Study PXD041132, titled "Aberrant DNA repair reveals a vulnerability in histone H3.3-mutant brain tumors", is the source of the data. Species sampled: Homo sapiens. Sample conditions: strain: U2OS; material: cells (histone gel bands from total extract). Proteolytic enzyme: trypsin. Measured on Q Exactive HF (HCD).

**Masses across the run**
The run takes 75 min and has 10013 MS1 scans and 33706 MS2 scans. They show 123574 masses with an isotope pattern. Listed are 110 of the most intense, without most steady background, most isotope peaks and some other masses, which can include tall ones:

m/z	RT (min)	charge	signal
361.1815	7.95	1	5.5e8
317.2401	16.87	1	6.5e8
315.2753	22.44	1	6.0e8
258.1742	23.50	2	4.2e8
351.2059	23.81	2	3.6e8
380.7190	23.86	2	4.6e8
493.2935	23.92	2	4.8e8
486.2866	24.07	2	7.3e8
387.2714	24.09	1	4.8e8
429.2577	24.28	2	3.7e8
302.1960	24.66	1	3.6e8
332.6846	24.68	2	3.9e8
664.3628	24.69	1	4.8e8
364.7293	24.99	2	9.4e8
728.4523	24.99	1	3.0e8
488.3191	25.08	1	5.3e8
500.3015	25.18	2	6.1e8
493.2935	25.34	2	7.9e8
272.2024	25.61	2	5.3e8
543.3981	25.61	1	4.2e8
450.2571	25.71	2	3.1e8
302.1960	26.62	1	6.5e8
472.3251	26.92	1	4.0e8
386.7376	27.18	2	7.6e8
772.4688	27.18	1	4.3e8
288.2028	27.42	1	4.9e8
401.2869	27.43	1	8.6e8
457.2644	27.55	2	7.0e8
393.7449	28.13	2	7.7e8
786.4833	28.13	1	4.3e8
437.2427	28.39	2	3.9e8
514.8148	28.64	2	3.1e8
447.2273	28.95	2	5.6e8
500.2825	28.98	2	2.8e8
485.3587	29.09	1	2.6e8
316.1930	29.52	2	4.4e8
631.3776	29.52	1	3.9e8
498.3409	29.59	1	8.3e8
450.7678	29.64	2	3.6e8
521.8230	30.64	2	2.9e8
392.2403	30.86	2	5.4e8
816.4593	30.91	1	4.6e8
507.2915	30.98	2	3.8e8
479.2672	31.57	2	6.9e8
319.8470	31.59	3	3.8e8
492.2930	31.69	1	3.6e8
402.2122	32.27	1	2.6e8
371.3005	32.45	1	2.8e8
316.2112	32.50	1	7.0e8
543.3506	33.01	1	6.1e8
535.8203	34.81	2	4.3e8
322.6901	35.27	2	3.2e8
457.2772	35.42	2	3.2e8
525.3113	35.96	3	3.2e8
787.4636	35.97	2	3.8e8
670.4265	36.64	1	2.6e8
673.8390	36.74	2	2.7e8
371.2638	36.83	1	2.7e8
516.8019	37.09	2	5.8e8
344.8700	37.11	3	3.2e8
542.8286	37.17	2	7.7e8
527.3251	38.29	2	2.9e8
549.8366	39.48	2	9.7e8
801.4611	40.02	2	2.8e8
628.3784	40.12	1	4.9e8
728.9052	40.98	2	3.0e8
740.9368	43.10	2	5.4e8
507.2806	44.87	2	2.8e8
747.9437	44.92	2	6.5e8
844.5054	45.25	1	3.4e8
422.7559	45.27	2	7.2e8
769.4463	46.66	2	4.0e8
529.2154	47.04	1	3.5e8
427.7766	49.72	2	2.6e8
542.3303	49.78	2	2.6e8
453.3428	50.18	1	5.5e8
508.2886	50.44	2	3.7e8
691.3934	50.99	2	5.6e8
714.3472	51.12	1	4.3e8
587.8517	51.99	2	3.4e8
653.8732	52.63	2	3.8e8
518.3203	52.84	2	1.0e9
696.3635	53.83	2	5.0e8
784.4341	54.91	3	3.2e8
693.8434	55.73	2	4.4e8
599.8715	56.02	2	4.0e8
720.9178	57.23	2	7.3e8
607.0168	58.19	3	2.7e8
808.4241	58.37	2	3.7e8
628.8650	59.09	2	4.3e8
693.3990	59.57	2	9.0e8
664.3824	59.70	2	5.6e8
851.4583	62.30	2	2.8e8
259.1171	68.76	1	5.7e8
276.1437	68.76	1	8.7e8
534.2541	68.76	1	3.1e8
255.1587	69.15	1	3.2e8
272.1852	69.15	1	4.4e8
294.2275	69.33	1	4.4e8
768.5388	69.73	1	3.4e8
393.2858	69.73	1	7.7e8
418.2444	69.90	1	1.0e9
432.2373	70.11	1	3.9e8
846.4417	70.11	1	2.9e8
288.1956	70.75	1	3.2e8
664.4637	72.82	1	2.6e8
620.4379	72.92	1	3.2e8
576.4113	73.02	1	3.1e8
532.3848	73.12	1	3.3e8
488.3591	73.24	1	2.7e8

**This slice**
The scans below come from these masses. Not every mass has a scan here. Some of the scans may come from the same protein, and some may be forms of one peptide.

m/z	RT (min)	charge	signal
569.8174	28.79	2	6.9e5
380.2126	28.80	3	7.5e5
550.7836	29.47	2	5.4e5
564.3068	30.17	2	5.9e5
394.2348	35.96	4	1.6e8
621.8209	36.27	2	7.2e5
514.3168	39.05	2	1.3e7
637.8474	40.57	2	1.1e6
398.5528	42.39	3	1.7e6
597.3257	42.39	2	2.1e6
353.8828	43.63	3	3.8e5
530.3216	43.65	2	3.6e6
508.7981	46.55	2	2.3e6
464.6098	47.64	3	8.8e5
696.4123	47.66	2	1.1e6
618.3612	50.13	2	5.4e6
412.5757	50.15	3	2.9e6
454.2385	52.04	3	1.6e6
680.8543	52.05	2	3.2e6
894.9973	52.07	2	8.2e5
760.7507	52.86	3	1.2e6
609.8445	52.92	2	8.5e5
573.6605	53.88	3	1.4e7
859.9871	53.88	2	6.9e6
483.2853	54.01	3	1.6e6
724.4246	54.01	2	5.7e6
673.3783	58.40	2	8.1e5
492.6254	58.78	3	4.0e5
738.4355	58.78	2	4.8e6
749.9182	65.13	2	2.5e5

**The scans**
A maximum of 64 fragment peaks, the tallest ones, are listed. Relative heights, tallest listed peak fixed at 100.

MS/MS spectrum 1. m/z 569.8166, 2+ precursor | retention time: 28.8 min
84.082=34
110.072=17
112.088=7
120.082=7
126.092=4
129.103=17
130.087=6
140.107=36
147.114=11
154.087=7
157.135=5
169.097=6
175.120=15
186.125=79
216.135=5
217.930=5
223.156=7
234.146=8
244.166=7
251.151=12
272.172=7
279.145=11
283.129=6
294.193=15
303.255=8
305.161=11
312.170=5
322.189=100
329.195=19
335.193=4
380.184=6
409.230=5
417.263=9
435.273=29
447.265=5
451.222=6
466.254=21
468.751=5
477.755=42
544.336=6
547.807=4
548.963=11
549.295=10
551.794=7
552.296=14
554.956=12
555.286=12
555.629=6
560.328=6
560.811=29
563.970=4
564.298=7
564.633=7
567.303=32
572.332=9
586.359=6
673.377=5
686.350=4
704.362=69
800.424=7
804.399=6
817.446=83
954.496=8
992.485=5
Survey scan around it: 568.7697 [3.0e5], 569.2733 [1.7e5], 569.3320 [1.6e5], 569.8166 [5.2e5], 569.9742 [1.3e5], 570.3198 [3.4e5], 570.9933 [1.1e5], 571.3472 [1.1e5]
Identified fragments:
m/z 110.07: imm(H)
m/z 112.09: imm(R-17)
m/z 157.14: a(1)
m/z 175.12: y(1)
m/z 223.16: internal-HL-28
m/z 251.15: internal-HL
m/z 272.17: y(2)
m/z 294.19: a(2)
m/z 305.16: b(2)-17
m/z 312.17: y(3)-17
m/z 322.19: b(2)
m/z 329.20: y(3)
m/z 409.23: y(7)^2
m/z 417.26: b(3)-18
m/z 435.27: b(3)
m/z 466.25: y(4)
m/z 468.75: y(8)-18^2
m/z 477.76: y(8)^2
m/z 544.34: a(4)
m/z 549.30: y(5)-18
m/z 560.81: precursor-18^2
m/z 567.30: y(5)
m/z 572.33: b(4)
m/z 673.38: b(5)
m/z 686.35: y(6)-18
m/z 704.36: y(6)
m/z 800.42: y(7)-17
m/z 817.45: y(7)
Peptide matches: {"K(prop)HLHTHGPR": 0.80, "(prop)-KHLHTHGPR": 0.10}
Too few site-determining ions to place the modification firmly.

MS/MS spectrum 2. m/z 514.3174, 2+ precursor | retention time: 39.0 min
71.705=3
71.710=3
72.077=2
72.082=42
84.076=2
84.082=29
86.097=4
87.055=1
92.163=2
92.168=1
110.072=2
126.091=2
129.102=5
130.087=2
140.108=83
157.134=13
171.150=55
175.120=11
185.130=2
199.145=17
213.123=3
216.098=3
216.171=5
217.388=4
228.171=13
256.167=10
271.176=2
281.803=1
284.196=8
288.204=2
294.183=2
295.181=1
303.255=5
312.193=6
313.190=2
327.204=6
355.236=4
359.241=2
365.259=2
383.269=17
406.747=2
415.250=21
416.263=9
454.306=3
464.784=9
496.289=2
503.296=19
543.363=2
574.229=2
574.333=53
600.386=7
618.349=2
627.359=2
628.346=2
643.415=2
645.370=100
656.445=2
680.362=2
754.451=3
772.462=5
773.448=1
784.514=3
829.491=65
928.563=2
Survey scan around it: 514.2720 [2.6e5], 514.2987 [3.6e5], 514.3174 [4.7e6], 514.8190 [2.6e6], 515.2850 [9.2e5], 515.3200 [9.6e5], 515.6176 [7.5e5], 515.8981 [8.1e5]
Identified fragments:
m/z 72.08: imm(V)
m/z 86.10: imm(L/I)
m/z 157.13: internal-AL-28
m/z 171.15: a(2)
m/z 175.12: y(1)
m/z 185.13: internal-AL
m/z 199.15: b(2)
m/z 216.10: internal-ASG
m/z 228.17: internal-K(prop)A-28
m/z 256.17: internal-K(prop)A
m/z 271.18: y(2)-17
m/z 284.20: internal-VK(prop)
m/z 288.20: y(2)
m/z 327.20: internal-K(prop)AA
m/z 355.24: internal-VK(prop)A
m/z 359.24: y(3)
m/z 365.26: b(3)-18
m/z 383.27: b(3)
m/z 415.25: y(8)^2
m/z 416.26: y(4)
m/z 454.31: b(4)
m/z 464.78: y(9)^2
m/z 503.30: y(5)
m/z 574.33: y(6)
m/z 627.36: y(7)-18
m/z 628.35: y(7)-17
m/z 645.37: y(7)
m/z 829.49: y(8)
m/z 928.56: y(9)
Peptide matches: {"VVK(prop)AASGALR": 0.90}

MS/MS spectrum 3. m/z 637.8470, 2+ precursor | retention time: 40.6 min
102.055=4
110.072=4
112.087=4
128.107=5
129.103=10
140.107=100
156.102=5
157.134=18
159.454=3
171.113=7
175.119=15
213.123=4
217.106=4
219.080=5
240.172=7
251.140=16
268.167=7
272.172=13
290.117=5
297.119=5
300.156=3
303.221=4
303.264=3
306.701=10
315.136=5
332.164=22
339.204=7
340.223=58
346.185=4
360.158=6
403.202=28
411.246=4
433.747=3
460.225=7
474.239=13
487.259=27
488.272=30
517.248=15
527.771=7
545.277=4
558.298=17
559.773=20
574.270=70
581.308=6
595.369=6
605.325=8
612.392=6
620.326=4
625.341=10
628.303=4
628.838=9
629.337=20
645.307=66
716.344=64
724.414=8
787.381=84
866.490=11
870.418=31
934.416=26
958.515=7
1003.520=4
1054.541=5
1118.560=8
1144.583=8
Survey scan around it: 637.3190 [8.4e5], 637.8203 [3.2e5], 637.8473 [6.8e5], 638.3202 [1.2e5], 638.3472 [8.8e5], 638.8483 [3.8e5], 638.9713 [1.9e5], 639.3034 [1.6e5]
Identified fragments:
m/z 102.06: imm(E)
m/z 112.09: imm(R-17)
m/z 171.11: b(2)
m/z 175.12: y(1)
m/z 272.17: y(2)
m/z 300.16: b(3)
m/z 411.25: y(3)-17
m/z 488.27: y(7)^2
m/z 581.31: y(9)^2
m/z 595.37: y(4)-17
m/z 612.39: y(4)
m/z 628.84: precursor-18^2
m/z 629.34: precursor-17^2
m/z 724.41: y(5)-17
m/z 958.52: y(7)-17
m/z 1003.52: b(8)
m/z 1144.58: y(9)-17
Peptide matches: {"LGESFEK(prop)RPR": 0.40, "none of these": 0.60}

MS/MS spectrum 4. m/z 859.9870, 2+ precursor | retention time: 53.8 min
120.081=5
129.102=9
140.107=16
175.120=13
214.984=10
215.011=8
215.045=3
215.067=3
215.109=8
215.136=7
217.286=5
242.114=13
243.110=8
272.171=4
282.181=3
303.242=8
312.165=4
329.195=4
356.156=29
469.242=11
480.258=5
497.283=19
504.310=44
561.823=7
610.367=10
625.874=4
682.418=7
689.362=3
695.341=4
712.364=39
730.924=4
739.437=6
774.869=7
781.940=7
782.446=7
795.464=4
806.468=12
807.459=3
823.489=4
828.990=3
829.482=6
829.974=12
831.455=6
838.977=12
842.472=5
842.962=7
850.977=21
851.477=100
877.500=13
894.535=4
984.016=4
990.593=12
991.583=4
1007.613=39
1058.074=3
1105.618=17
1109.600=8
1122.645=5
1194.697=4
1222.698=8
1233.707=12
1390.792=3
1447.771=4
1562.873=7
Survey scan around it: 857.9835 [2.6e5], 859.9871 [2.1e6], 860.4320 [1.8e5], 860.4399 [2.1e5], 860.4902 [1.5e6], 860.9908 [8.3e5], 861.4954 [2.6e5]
Identified fragments:
m/z 175.12: y(1)
m/z 242.11: b(2)
m/z 243.11: internal-QN
m/z 272.17: y(2)
m/z 282.18: internal-LPA
m/z 312.17: y(3)-17
m/z 329.20: y(3)
m/z 356.16: b(3)
m/z 469.24: b(4)
m/z 480.26: y(5)-17
m/z 497.28: y(5)
m/z 504.31: y(10)^2
m/z 561.82: y(11)^2
m/z 610.37: y(6)
m/z 625.87: y(12)^2
m/z 682.42: y(13)^2
m/z 695.34: b(6)-17
m/z 712.36: b(6)
m/z 730.92: y(14)-17^2
m/z 739.44: y(14)^2
m/z 806.47: y(8)-17
m/z 823.49: y(8)
m/z 850.98: precursor-18^2
m/z 851.48: precursor-17^2
m/z 877.50: y(9)-17
m/z 894.54: y(9)
m/z 990.59: y(10)-17
m/z 1007.61: y(10)
m/z 1105.62: y(11)-17
m/z 1109.60: b(10)
m/z 1122.65: y(11)
m/z 1194.70: a(11)
m/z 1222.70: b(11)
m/z 1233.71: y(12)-17
m/z 1390.79: b(13)
Peptide matches: {"(ac)-AQNLKDLAGRLPAGPR": 0.99}

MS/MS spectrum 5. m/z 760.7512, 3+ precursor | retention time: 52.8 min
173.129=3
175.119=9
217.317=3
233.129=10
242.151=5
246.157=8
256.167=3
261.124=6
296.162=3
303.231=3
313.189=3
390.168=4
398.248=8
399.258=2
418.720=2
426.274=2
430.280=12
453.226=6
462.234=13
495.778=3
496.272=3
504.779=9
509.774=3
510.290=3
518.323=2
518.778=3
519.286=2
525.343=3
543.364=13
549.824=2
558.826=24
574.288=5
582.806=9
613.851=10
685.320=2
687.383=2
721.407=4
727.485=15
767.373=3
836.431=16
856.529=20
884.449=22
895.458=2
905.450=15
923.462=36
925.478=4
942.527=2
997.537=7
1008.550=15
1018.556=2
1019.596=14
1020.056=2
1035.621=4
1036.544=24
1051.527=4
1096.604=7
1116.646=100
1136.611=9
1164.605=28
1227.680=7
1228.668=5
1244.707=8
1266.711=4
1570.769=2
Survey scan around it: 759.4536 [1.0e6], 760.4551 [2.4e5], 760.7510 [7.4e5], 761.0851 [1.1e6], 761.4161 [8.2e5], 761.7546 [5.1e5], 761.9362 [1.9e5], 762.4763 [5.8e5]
Identified fragments:
m/z 175.12: y(1)
m/z 233.13: internal-PY-28
m/z 242.15: b(2)
m/z 246.16: y(2)
m/z 256.17: internal-K(prop)A
m/z 261.12: internal-PY
m/z 390.17: internal-PYE
m/z 398.25: b(3)
m/z 418.72: b(7)^2
m/z 430.28: y(3)
m/z 453.23: b(8)-18^2
m/z 462.23: b(8)^2
m/z 509.77: b(9)-18^2
m/z 518.78: b(9)^2
m/z 543.36: y(4)
m/z 549.82: y(8)-18^2
m/z 558.83: y(8)^2
m/z 574.29: b(10)-17^2
m/z 582.81: b(10)^2
m/z 613.85: y(9)-18^2
m/z 721.41: b(6)
m/z 727.49: y(5)
m/z 836.43: b(7)
m/z 856.53: y(6)
m/z 905.45: b(8)-18
m/z 923.46: b(8)
m/z 1008.55: a(9)
m/z 1019.60: y(7)
m/z 1020.06: y(16)^2
m/z 1036.54: b(9)
m/z 1116.65: y(8)
m/z 1136.61: a(10)
m/z 1164.61: b(10)
m/z 1227.68: y(9)-17
m/z 1244.71: y(9)
Peptide matches: {"IQRPPEDSIQPYEK(prop)IK(prop)AR": 0.90}

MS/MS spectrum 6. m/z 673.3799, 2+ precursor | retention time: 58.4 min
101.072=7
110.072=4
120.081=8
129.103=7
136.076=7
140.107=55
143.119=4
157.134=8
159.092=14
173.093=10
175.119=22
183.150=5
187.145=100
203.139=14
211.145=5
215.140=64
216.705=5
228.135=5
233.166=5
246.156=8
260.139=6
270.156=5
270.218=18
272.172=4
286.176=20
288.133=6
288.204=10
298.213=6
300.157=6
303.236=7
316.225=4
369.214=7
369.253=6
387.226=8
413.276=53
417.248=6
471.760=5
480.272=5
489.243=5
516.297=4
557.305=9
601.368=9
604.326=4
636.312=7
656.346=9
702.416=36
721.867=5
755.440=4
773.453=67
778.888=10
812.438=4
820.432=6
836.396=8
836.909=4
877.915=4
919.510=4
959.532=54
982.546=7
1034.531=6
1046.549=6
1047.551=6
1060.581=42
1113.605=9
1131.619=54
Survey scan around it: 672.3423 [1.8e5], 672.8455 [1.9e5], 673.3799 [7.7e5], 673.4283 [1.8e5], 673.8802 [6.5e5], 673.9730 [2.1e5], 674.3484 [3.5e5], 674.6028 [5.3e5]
Identified fragments:
m/z 159.09: imm(W)
m/z 173.09: internal-AT
m/z 175.12: y(1)
m/z 187.15: a(2)
m/z 215.14: b(2)
m/z 260.14: internal-TW-28
m/z 286.18: b(3)
m/z 288.13: internal-TW
m/z 288.20: y(2)
m/z 369.21: b(4)-18
m/z 387.23: b(4)
m/z 417.25: y(3)
m/z 471.76: y(7)-17^2
m/z 480.27: y(7)^2
m/z 557.31: y(9)-18^2
m/z 601.37: y(4)
m/z 702.42: y(5)
m/z 755.44: y(6)-18
m/z 773.45: y(6)
m/z 959.53: y(7)
m/z 1060.58: y(8)
m/z 1113.61: y(9)-18
m/z 1131.62: y(9)
Peptide matches: {"TLATWATK(prop)ELR": 0.90}

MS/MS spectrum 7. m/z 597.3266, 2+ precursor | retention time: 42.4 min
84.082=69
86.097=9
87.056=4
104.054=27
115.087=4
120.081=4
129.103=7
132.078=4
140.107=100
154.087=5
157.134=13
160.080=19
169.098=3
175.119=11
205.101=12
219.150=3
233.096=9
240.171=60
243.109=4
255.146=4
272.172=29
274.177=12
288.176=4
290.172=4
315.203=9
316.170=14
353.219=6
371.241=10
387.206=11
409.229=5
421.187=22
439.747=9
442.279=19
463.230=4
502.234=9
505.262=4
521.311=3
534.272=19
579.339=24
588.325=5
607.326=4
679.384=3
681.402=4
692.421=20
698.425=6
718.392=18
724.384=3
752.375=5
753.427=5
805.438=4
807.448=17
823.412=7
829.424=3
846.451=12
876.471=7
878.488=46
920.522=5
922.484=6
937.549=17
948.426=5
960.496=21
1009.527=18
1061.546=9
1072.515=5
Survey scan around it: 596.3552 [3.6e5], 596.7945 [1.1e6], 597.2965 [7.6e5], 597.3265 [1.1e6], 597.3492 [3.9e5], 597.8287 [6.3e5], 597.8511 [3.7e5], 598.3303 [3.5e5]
Identified fragments:
m/z 86.10: imm(L/I)
m/z 104.05: imm(M)
m/z 157.13: a(1)
m/z 175.12: y(1)
m/z 255.15: y(2)-17
m/z 272.17: y(2)
m/z 288.18: a(2)
m/z 290.17: y(5)^2
m/z 316.17: b(2)
m/z 371.24: y(3)
m/z 387.21: b(3)
m/z 439.75: y(8)^2
m/z 442.28: y(4)
m/z 502.23: b(4)
m/z 505.26: y(9)^2
m/z 579.34: y(5)
m/z 588.33: precursor-18^2
m/z 692.42: y(6)
m/z 724.38: a(6)
m/z 752.38: b(6)
m/z 807.45: y(7)
m/z 823.41: b(7)
m/z 878.49: y(8)
m/z 922.48: b(8)
m/z 1009.53: y(9)
Peptide matches: {"K(prop)MADLHAVPR": 0.90}

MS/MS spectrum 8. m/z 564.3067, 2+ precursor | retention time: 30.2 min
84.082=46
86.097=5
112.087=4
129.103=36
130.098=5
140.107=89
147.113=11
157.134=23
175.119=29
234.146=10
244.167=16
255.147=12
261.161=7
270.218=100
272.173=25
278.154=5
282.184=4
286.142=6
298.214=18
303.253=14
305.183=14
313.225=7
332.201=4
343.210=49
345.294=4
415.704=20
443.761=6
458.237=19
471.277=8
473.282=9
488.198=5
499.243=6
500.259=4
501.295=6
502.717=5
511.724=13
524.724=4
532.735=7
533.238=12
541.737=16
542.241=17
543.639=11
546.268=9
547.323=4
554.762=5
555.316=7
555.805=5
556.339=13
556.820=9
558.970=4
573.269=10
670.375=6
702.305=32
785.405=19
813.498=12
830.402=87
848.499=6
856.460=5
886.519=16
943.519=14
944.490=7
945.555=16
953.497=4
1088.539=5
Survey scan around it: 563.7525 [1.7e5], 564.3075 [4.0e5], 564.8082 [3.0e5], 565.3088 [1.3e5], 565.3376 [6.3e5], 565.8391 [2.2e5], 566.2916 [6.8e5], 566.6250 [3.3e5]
Identified fragments: none
Peptide matches: no reliable match

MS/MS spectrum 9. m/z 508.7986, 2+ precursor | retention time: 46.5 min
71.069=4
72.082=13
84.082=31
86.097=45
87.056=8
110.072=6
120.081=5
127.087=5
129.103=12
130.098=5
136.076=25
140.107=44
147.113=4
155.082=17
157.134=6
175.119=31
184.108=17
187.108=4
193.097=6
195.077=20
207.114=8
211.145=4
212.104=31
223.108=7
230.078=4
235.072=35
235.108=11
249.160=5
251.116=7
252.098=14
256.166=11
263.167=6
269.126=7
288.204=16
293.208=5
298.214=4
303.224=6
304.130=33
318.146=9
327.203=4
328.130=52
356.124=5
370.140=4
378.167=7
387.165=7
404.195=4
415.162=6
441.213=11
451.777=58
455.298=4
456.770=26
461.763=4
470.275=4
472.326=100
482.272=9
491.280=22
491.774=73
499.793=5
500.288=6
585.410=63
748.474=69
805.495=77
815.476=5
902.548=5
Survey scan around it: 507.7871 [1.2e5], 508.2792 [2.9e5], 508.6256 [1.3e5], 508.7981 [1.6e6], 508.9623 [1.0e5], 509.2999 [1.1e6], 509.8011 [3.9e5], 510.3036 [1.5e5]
Identified fragments:
m/z 86.10: imm(L/I)
m/z 87.06: a(1)
m/z 127.09: internal-PG-28
m/z 136.08: imm(Y)
m/z 155.08: internal-PG
m/z 175.12: y(1)
m/z 184.11: a(2)
m/z 195.08: b(2)-17
m/z 212.10: b(2)
m/z 251.12: b(3)-18
m/z 252.10: b(3)-17
m/z 269.13: b(3)
m/z 288.20: y(2)
m/z 293.21: y(4)^2
m/z 298.21: internal-IK(prop)
m/z 318.15: internal-PGY
m/z 415.16: b(4)-17
m/z 451.78: y(7)^2
m/z 455.30: y(3)-17
m/z 472.33: y(3)
m/z 499.79: precursor-18^2
m/z 500.29: precursor-17^2
m/z 585.41: y(4)
m/z 748.47: y(5)
m/z 805.50: y(6)
m/z 902.55: y(7)
Peptide matches: {"NPGYIK(prop)LR": 0.90}

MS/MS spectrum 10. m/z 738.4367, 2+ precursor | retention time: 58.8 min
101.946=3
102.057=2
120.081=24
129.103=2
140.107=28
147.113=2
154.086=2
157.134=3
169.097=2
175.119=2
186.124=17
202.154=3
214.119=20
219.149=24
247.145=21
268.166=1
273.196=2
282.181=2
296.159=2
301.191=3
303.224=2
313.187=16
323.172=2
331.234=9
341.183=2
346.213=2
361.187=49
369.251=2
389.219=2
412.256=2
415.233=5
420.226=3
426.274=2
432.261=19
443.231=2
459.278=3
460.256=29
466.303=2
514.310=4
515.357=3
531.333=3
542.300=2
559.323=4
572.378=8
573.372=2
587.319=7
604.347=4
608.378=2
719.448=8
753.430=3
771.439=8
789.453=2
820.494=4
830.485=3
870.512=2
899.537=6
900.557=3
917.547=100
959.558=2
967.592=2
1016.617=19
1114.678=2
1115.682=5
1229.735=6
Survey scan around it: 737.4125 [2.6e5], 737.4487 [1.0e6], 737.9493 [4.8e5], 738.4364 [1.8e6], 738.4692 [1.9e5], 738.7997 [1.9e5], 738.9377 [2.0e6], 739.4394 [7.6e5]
Identified fragments:
m/z 120.08: imm(F)
m/z 129.10: y(1)-18
m/z 147.11: y(1)
m/z 186.12: internal-VN-28
m/z 214.12: internal-VN
m/z 219.15: a(2)
m/z 247.15: b(2)
m/z 313.19: internal-VNV
m/z 331.23: y(2)
m/z 361.19: b(3)
m/z 369.25: internal-K(prop)K(prop)
m/z 389.22: internal-FGK(prop)
m/z 412.26: internal-VNVV
m/z 426.27: internal-GK(prop)K(prop)
m/z 432.26: a(4)
m/z 443.23: b(4)-17
m/z 459.28: y(7)^2
m/z 460.26: b(4)
m/z 515.36: y(3)
m/z 531.33: a(5)
m/z 542.30: b(5)-17
m/z 559.32: b(5)
m/z 572.38: y(4)
m/z 587.32: internal-PTFGK(prop)
m/z 719.45: y(5)
m/z 771.44: internal-PTFGK(prop)K(prop)
m/z 820.49: y(6)
m/z 899.54: y(7)-18
m/z 917.55: y(7)
m/z 1016.62: y(8)
m/z 1115.68: y(9)
m/z 1229.74: y(10)
Peptide matches: {"FVNVVPTFGK(prop)K(prop)K": 0.90}

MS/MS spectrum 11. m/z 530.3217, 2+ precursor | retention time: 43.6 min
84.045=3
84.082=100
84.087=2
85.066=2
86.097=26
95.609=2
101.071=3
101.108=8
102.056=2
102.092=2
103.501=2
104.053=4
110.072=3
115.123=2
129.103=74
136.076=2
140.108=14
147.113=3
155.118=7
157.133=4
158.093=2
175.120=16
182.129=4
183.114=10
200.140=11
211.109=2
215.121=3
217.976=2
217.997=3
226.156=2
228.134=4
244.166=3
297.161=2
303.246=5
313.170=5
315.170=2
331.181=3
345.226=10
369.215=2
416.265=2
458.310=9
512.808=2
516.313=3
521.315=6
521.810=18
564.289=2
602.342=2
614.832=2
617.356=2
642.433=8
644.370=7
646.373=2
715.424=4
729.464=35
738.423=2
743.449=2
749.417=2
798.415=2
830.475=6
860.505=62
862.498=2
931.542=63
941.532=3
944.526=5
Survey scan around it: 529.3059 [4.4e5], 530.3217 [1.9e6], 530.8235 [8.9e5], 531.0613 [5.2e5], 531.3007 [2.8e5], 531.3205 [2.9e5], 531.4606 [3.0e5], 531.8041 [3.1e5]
Identified fragments:
m/z 84.08: imm(K-17)
m/z 86.10: imm(L/I)
m/z 101.11: a(1)
m/z 104.05: imm(M)
m/z 158.09: y(1)-17
m/z 175.12: y(1)
m/z 182.13: b(2)-18
m/z 183.11: b(2)-17
m/z 200.14: b(2)
m/z 313.17: b(3)-18
m/z 331.18: b(3)
m/z 345.23: y(3)
m/z 458.31: y(4)
m/z 521.32: precursor-18^2
m/z 521.81: precursor-17^2
m/z 642.43: y(5)
m/z 715.42: b(6)
m/z 729.46: y(6)
m/z 860.51: y(7)
m/z 931.54: y(8)
Peptide matches: {"KAMSK(prop)LGLR": 0.90}

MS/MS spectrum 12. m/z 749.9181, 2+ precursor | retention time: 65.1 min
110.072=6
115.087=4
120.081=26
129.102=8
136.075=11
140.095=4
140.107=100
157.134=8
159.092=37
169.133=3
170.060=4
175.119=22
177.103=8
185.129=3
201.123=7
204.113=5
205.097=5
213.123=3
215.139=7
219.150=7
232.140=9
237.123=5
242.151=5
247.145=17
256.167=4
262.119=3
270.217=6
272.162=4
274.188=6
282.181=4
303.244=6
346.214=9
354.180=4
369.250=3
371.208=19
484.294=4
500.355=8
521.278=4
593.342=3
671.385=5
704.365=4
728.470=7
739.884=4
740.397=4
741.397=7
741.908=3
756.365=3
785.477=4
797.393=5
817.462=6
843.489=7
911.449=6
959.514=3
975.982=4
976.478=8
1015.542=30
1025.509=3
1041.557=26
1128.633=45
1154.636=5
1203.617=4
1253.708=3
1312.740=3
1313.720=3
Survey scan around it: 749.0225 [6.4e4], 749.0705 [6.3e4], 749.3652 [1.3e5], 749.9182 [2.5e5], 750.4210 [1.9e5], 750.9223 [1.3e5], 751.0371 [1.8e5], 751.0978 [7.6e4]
Identified fragments:
m/z 159.09: imm(W)
m/z 175.12: y(1)
m/z 274.19: y(2)
m/z 354.18: b(2)-17
m/z 371.21: b(2)
m/z 484.29: b(3)
m/z 500.36: y(4)
m/z 728.47: y(6)
m/z 741.40: precursor-17^2
m/z 843.49: y(7)
m/z 1015.54: y(9)
m/z 1128.63: y(10)
m/z 1312.74: y(11)
Peptide matches: {"WK(prop)LGDDIDLIVR": 0.90}

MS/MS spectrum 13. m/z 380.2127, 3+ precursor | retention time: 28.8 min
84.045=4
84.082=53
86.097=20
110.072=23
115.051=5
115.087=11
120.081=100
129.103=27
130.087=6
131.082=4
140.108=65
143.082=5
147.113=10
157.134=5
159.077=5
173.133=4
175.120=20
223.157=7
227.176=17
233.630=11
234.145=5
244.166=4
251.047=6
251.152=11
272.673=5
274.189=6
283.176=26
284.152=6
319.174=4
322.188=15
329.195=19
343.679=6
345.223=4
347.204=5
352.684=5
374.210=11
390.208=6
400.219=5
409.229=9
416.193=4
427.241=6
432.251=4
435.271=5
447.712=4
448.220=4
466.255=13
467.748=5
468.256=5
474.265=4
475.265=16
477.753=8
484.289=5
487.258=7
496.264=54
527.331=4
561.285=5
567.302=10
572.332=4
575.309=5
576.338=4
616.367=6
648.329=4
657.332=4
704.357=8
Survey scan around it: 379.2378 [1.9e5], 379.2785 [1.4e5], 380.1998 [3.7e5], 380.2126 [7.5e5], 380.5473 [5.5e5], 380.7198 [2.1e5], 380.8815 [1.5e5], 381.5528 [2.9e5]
Identified fragments:
m/z 86.10: imm(L/I)
m/z 110.07: imm(H)
m/z 157.13: a(1)
m/z 175.12: y(1)
m/z 233.63: y(4)^2
m/z 284.15: y(5)^2
m/z 322.19: b(2)
m/z 329.20: y(3)
m/z 343.68: y(6)-18^2
m/z 352.68: y(6)^2
m/z 374.21: precursor-18^3
m/z 400.22: y(7)-18^2
m/z 409.23: y(7)^2
m/z 435.27: b(3)
m/z 466.26: y(4)
m/z 477.75: y(8)^2
m/z 567.30: y(5)
m/z 572.33: b(4)
m/z 704.36: y(6)
Peptide matches: {"K(prop)HLHTHGPR": 0.90}

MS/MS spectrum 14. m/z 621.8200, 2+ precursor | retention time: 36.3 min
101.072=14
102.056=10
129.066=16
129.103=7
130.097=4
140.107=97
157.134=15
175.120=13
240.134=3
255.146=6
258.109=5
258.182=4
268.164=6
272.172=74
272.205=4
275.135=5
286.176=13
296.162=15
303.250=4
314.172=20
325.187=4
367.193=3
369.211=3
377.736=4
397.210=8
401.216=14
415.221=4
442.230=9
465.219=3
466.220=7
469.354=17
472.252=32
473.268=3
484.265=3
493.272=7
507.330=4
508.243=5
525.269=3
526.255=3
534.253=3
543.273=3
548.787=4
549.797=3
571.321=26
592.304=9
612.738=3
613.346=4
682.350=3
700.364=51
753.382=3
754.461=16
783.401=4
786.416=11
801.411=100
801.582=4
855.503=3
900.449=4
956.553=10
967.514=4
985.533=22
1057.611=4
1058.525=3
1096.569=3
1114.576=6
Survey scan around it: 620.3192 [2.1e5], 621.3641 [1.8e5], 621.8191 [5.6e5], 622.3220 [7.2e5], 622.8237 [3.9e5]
Identified fragments:
m/z 101.07: a(2)
m/z 102.06: imm(E)
m/z 129.07: b(2)
m/z 175.12: y(1)
m/z 255.15: y(2)-17
m/z 258.11: b(3)
m/z 258.18: internal-K(prop)T-28
m/z 268.16: internal-K(prop)T-18
m/z 272.17: y(2)
m/z 286.18: internal-K(prop)T
m/z 296.16: internal-EK(prop)-18
m/z 314.17: internal-EK(prop)
m/z 397.21: internal-VAEP
m/z 401.22: y(3)
m/z 415.22: internal-EK(prop)T
m/z 442.23: b(4)
m/z 472.25: y(4)
m/z 484.27: y(8)-18^2
m/z 493.27: y(8)^2
m/z 525.27: b(5)-18
m/z 526.26: b(5)-17
m/z 543.27: b(5)
m/z 548.79: y(9)-18^2
m/z 571.32: y(5)
m/z 682.35: y(6)-18
m/z 700.36: y(6)
m/z 753.38: b(7)-18
m/z 783.40: y(7)-18
m/z 801.41: y(7)
m/z 967.51: y(8)-18
m/z 985.53: y(8)
m/z 1096.57: y(9)-18
m/z 1114.58: y(9)
Peptide matches: {"GAEK(prop)TEVAEPR": 0.90}

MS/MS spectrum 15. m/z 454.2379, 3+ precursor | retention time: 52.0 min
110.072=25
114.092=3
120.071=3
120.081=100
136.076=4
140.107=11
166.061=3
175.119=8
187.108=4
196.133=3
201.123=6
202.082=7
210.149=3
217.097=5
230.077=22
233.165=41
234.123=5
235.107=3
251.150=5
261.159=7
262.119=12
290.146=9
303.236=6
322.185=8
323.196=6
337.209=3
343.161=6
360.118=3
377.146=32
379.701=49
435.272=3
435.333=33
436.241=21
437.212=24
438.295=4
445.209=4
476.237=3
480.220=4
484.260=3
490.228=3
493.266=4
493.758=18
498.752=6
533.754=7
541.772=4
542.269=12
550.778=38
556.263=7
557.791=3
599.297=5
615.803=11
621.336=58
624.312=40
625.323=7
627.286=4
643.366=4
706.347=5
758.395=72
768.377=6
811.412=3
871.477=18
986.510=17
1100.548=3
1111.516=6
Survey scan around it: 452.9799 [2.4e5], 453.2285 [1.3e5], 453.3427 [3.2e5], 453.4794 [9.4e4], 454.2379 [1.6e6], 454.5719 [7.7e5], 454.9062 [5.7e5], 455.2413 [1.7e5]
Identified fragments:
m/z 110.07: imm(H)
m/z 120.08: imm(F)
m/z 202.08: internal-ND-28
m/z 230.08: internal-ND
m/z 233.17: a(2)
m/z 234.12: internal-FN-28
m/z 251.15: internal-IH
m/z 261.16: b(2)
m/z 262.12: internal-FN
m/z 290.15: y(2)
m/z 322.19: internal-HK(prop)
m/z 343.16: internal-NDI
m/z 377.15: internal-FND
m/z 379.70: y(5)^2
m/z 435.27: internal-IHK(prop)
m/z 436.24: y(6)^2
m/z 437.21: y(3)
m/z 480.22: internal-NDIH
m/z 490.23: b(4)
m/z 493.76: y(7)^2
m/z 541.77: y(8)-18^2
m/z 542.27: y(8)-17^2
m/z 550.78: y(8)^2
m/z 615.80: y(9)-17^2
m/z 621.34: y(4)
m/z 624.31: y(9)^2
m/z 758.40: y(5)
m/z 871.48: y(6)
m/z 986.51: y(7)
m/z 1100.55: y(8)
Peptide matches: {"LFNDIHK(prop)FRD": 0.90}

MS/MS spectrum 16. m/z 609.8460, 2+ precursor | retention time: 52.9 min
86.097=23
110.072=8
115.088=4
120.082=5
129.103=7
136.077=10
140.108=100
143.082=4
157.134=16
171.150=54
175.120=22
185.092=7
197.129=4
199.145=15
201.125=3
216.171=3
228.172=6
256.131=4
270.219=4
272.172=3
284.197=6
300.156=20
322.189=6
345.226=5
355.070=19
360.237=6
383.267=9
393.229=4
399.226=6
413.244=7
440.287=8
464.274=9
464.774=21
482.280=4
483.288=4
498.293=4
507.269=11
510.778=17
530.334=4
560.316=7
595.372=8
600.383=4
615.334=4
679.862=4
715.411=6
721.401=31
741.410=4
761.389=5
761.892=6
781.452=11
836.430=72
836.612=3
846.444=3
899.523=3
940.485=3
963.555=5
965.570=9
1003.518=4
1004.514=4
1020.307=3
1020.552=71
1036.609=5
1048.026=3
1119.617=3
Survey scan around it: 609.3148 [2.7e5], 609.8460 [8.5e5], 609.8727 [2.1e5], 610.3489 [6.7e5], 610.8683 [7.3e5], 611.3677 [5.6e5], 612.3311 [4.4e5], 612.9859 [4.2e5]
Identified fragments:
m/z 86.10: imm(L/I)
m/z 120.08: imm(F)
m/z 171.15: a(2)
m/z 175.12: y(1)
m/z 199.15: b(2)
m/z 284.20: internal-VK(prop)
m/z 300.16: internal-K(prop)D
m/z 322.19: y(2)
m/z 383.27: b(3)
m/z 393.23: y(3)
m/z 399.23: internal-VK(prop)D
m/z 413.24: internal-K(prop)DI
m/z 498.29: b(4)
m/z 507.27: y(4)
m/z 510.78: y(8)^2
m/z 560.32: y(9)^2
m/z 721.40: y(6)
m/z 836.43: y(7)
m/z 1003.52: y(8)-17
m/z 1004.51: y(8)-17+i
m/z 1020.55: y(8)
m/z 1119.62: y(9)
Peptide matches: {"VVK(prop)DITNAFR": 0.90}

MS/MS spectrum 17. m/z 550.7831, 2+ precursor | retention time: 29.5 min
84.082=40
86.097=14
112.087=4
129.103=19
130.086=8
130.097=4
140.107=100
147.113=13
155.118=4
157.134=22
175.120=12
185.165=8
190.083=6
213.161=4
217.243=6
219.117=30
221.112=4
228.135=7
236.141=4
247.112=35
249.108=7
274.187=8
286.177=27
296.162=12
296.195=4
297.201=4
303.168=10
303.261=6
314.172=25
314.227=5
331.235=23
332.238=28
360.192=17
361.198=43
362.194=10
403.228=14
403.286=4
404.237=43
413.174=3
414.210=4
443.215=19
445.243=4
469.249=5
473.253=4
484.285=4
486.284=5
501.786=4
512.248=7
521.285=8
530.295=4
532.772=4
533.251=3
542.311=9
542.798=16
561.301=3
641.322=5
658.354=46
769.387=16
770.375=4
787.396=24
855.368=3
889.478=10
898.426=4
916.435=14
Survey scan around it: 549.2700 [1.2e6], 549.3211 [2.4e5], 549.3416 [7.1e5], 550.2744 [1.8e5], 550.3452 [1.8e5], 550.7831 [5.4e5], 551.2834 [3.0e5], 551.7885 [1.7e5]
Identified fragments:
m/z 84.08: imm(K-17)
m/z 129.10: y(1)-18
m/z 130.09: y(1)-17
m/z 147.11: y(1)
m/z 157.13: a(1)
m/z 286.18: a(2)
m/z 296.16: b(2)-18
m/z 314.17: b(2)
m/z 443.22: b(3)
m/z 512.25: internal-PSNNV
m/z 561.30: y(5)
m/z 641.32: y(6)-17
m/z 658.35: y(6)
m/z 769.39: y(7)-18
m/z 770.38: y(7)-17
m/z 787.40: y(7)
m/z 898.43: y(8)-18
m/z 916.44: y(8)
Peptide matches: {"K(prop)EEPSNNVK": 0.90}

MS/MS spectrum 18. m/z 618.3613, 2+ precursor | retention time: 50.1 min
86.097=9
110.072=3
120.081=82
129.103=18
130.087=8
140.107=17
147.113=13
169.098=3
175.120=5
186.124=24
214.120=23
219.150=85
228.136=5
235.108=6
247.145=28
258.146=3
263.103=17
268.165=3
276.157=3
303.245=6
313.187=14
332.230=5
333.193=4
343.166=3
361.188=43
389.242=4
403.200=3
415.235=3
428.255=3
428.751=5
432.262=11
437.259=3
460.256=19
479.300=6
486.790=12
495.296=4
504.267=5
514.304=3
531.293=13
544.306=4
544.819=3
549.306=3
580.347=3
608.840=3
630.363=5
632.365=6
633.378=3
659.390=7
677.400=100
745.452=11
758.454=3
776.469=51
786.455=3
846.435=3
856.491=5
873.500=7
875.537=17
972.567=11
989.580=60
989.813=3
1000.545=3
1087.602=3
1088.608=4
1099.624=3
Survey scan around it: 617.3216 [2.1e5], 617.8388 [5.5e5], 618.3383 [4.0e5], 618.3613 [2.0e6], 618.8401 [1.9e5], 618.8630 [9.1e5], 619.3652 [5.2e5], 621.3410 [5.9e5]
Compared with scan 10, the neutral mass is about 240.15 Da lighter. Recurring here: that scan's b(2), b(3), b(4) and y(1). Moved by the same mass: that scan's y(4) to 332.23 (y(3) here), y(5) to 479.30 (y(4) here), y(6) to 580.35 (y(5) here), y(7) to 677.40 (y(6) here), y(8) to 776.47 (y(7) here).
Identified fragments:
m/z 120.08: imm(F)
m/z 129.10: y(1)-18
m/z 130.09: y(1)-17
m/z 147.11: y(1)
m/z 186.12: internal-GK
m/z 214.12: internal-VN
m/z 219.15: a(2)
m/z 247.15: b(2)
m/z 313.19: internal-VNV
m/z 332.23: y(3)
m/z 333.19: a(3)
m/z 361.19: b(3)
m/z 403.20: internal-PTFG
m/z 432.26: a(4)
m/z 460.26: b(4)
m/z 479.30: y(4)
m/z 495.30: y(9)^2
m/z 531.29: internal-PTFGK
m/z 580.35: y(5)
m/z 659.39: y(6)-18
m/z 677.40: y(6)
m/z 758.45: y(7)-18
m/z 776.47: y(7)
m/z 875.54: y(8)
m/z 989.58: y(9)
Peptide matches: {"FVNVVPTFGKK": 0.99}
Probable second peptide in the scan: FDVQLKDLEK/2 at m/z 617.84, with b(2) 263.10, y(2) 276.16, y(3) 389.24, y(4) 504.27, y(5) 632.37, y(6) 745.45, b(7) 846.44, y(9) 1087.60

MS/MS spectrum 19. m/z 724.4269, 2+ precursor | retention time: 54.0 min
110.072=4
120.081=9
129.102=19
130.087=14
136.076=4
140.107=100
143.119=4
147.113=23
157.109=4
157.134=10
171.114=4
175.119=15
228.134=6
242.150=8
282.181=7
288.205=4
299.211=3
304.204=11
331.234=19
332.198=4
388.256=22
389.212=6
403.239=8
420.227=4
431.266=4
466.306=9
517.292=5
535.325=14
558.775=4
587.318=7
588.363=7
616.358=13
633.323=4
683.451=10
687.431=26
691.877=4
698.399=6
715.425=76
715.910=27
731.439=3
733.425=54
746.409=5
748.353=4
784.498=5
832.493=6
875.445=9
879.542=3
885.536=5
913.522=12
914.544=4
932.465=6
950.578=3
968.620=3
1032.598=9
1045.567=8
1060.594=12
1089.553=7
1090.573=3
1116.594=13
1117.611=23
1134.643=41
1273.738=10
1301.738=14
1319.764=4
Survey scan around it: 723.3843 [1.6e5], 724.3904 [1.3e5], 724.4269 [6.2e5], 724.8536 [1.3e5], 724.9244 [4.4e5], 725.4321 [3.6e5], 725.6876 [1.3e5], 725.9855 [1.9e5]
Identified fragments:
m/z 120.08: imm(F)
m/z 129.10: y(1)-18
m/z 130.09: y(1)-17
m/z 147.11: y(1)
m/z 242.15: internal-GK(prop)
m/z 331.23: y(2)
m/z 388.26: y(3)
m/z 517.29: b(4)
m/z 535.33: y(4)
m/z 587.32: internal-PTFGK(prop)
m/z 588.36: a(5)
m/z 616.36: b(5)
m/z 687.43: a(6)
m/z 698.40: b(6)-17
m/z 715.43: b(6)
m/z 715.91: precursor-17^2
m/z 733.43: y(6)
m/z 832.49: y(7)
m/z 885.54: a(8)
m/z 913.52: b(8)
m/z 914.54: y(8)-17
m/z 1032.60: a(9)
m/z 1060.59: b(9)
m/z 1117.61: b(10)
m/z 1273.74: y(11)-18
m/z 1301.74: b(11)
Peptide matches: {"RFVNVVPTFGK(prop)K": 0.90}

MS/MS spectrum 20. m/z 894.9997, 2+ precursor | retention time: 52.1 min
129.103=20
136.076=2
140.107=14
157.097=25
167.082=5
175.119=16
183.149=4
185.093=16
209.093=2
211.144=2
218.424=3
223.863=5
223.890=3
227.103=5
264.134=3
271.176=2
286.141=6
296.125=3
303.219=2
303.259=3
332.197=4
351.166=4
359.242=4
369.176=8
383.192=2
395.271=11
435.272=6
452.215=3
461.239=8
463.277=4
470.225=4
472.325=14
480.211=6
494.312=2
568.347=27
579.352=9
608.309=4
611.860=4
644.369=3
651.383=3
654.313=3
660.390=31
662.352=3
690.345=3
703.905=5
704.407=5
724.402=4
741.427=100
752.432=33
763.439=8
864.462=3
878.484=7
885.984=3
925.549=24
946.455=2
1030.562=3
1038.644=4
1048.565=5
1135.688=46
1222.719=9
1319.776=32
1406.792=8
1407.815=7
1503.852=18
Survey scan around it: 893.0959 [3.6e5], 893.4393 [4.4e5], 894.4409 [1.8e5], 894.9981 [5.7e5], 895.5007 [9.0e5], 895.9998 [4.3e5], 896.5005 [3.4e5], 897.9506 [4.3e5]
Identified fragments:
m/z 129.10: a(2)
m/z 157.10: b(2)
m/z 167.08: internal-PS-18
m/z 175.12: y(1)
m/z 183.15: internal-PI-28
m/z 185.09: internal-PS
m/z 209.09: internal-EP-18
m/z 211.14: internal-PI
m/z 227.10: internal-EP
m/z 286.14: b(3)
m/z 359.24: y(2)
m/z 369.18: internal-PSPS
m/z 383.19: b(4)
m/z 452.22: b(5)-18
m/z 470.23: b(5)
m/z 472.33: y(3)
m/z 568.35: y(9)^2
m/z 579.35: internal-PSPIK(prop)
m/z 611.86: y(10)^2
m/z 644.37: y(5)
m/z 651.38: y(11)-18^2
m/z 654.31: b(7)
m/z 660.39: y(11)^2
m/z 703.91: y(12)^2
m/z 704.41: y(12)^2+i
m/z 724.40: y(6)-17
m/z 741.43: y(6)
m/z 752.43: y(13)^2
m/z 925.55: y(7)
m/z 1030.56: b(10)-18
m/z 1048.57: b(10)
m/z 1135.69: y(9)
m/z 1222.72: y(10)
m/z 1319.78: y(11)
m/z 1406.79: y(12)
m/z 1503.85: y(13)
Peptide matches: {"GVEPSPSPIK(prop)PGDIK(prop)R": 0.90}

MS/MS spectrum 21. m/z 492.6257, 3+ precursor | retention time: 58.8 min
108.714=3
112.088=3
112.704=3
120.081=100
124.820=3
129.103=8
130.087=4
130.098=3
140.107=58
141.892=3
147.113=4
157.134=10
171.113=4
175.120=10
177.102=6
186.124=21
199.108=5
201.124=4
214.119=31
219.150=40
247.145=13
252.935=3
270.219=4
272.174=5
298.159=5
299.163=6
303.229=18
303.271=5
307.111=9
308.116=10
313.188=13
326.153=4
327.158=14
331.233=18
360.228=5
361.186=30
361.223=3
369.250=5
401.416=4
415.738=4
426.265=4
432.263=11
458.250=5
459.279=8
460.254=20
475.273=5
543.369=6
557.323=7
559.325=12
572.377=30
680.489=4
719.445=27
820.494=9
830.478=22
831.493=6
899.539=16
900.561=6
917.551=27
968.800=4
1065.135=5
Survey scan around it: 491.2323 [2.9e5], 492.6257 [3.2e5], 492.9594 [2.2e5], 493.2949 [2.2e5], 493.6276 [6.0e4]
The same neutral mass as scan 10, at another charge and at about the same time. Shared peaks include that scan's b(5), y(1), y(2), y(4), y(5), y(6), y(7) and y(7)^2.
Identified fragments:
m/z 120.08: imm(F)
m/z 129.10: y(1)-18
m/z 130.09: y(1)-17
m/z 147.11: y(1)
m/z 171.11: internal-PT-28
m/z 186.12: internal-VN-28
m/z 199.11: internal-PT
m/z 214.12: internal-VN
m/z 219.15: a(2)
m/z 247.15: b(2)
m/z 313.19: internal-VNV
m/z 331.23: y(2)
m/z 360.23: y(5)^2
m/z 361.19: b(3)
m/z 369.25: internal-K(prop)K(prop)
m/z 432.26: a(4)
m/z 459.28: y(7)^2
m/z 460.25: b(4)
m/z 559.33: b(5)
m/z 572.38: y(4)
m/z 719.45: y(5)
m/z 820.49: y(6)
m/z 899.54: y(7)-18
m/z 917.55: y(7)
Peptide matches: {"FVNVVPTFGK(prop)K(prop)K": 0.90}

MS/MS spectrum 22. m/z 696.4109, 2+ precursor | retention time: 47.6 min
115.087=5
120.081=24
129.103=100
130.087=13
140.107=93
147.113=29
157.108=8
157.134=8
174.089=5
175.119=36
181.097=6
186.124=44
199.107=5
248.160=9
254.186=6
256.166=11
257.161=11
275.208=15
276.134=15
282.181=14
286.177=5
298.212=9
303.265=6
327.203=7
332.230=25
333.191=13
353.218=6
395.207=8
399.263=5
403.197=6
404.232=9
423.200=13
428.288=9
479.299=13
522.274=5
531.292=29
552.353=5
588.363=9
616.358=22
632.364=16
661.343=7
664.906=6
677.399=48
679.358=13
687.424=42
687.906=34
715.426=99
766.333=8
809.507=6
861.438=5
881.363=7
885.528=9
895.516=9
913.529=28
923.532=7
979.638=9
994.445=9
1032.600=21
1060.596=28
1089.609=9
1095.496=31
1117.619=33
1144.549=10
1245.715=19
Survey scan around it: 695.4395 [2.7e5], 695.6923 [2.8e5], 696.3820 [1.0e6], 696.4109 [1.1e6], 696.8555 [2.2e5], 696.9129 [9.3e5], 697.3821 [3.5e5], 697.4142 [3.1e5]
Relative to scan 19, this peptide measures about 56.03 Da lighter. Recurring here: scan 19's b(5), b(6), b(8), b(9), b(10) and y(1). Shifted by that mass: scan 19's b(11) to 1245.72, y(2) to 275.21, y(3) to 332.23, y(4) to 479.30, y(6) to 677.40.
Identified fragments:
m/z 120.08: imm(F)
m/z 129.10: y(1)-18
m/z 130.09: y(1)-17
m/z 147.11: y(1)
m/z 275.21: y(2)
m/z 332.23: y(3)
m/z 333.19: internal-FGK
m/z 403.20: internal-PTFG
m/z 479.30: y(4)
m/z 531.29: internal-PTFGK
m/z 588.36: a(5)
m/z 616.36: b(5)
m/z 677.40: y(6)
m/z 687.91: precursor-17^2
m/z 715.43: b(6)
m/z 885.53: a(8)
m/z 895.52: b(8)-18
m/z 913.53: b(8)
m/z 1032.60: a(9)
m/z 1060.60: b(9)
m/z 1117.62: b(10)
m/z 1245.72: b(11)
Peptide matches: {"RFVNVVPTFGKK": 0.99}

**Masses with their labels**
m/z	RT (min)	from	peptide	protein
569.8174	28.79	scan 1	K(prop)HLHTHGPR (site uncertain)	YY1
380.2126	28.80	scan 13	K(prop)HLHTHGPR	YY1
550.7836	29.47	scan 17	K(prop)EEPSNNVK	KPNB1
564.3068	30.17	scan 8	unassigned	-
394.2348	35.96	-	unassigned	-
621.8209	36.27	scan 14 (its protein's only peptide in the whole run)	GAEK(prop)TEVAEPR	DXO (rests on one peptide)
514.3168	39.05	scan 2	VVK(prop)AASGALR	CTNND1
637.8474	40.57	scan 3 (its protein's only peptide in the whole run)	LGESFEK(prop)RPR (only a guess)	EAF1, if the peptide is right (rests on one peptide)
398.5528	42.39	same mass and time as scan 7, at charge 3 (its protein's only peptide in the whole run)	K(prop)MADLHAVPR	DPYSL3 (rests on one peptide)
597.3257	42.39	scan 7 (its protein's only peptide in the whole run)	K(prop)MADLHAVPR	DPYSL3 (rests on one peptide)
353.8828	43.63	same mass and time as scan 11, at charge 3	KAMSK(prop)LGLR	NACA (or a close relative)
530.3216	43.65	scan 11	KAMSK(prop)LGLR	NACA (or a close relative)
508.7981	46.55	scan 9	NPGYIK(prop)LR	PHB2
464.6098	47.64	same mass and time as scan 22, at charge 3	RFVNVVPTFGKK	FAU
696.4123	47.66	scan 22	RFVNVVPTFGKK	FAU
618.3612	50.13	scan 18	FVNVVPTFGKK	FAU
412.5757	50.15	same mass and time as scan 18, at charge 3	FVNVVPTFGKK	FAU
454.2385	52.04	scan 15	LFNDIHK(prop)FRD	CCN1
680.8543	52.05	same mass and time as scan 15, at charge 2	LFNDIHK(prop)FRD	CCN1
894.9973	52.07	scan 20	GVEPSPSPIK(prop)PGDIK(prop)R	UFD1
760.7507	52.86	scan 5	IQRPPEDSIQPYEK(prop)IK(prop)AR	UGP2
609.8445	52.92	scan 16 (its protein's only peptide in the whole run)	VVK(prop)DITNAFR	PTAR1 (rests on one peptide)
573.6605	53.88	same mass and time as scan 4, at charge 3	(ac)-AQNLKDLAGRLPAGPR	PHB2
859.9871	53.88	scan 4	(ac)-AQNLKDLAGRLPAGPR	PHB2
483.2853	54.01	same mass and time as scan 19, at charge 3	RFVNVVPTFGK(prop)K	FAU
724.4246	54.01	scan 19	RFVNVVPTFGK(prop)K	FAU
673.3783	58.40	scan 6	TLATWATK(prop)ELR	KPNB1
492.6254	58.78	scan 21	FVNVVPTFGK(prop)K(prop)K	FAU
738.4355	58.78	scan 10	FVNVVPTFGK(prop)K(prop)K	FAU
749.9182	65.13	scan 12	WK(prop)LGDDIDLIVR	EIF3D

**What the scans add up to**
- Scans 4 and 9: 2 peptides of Prohibitin-2 (PHB2, Q99623). These scans cover residues 2-17 and 245-252 of its 299 residues.
- Scans 6 and 17: 2 peptides of Importin subunit beta-1 (KPNB1, Q14974). These scans cover residues 183-191 and 860-870 of its 876 residues.
- Scans 10, 18, 19, 21 and 22: 3 peptides of Ubiquitin-like FUBI-ribosomal protein eS30 fusion protein (FAU, P62861). These scans cover residues 115-127 of its 133 residues.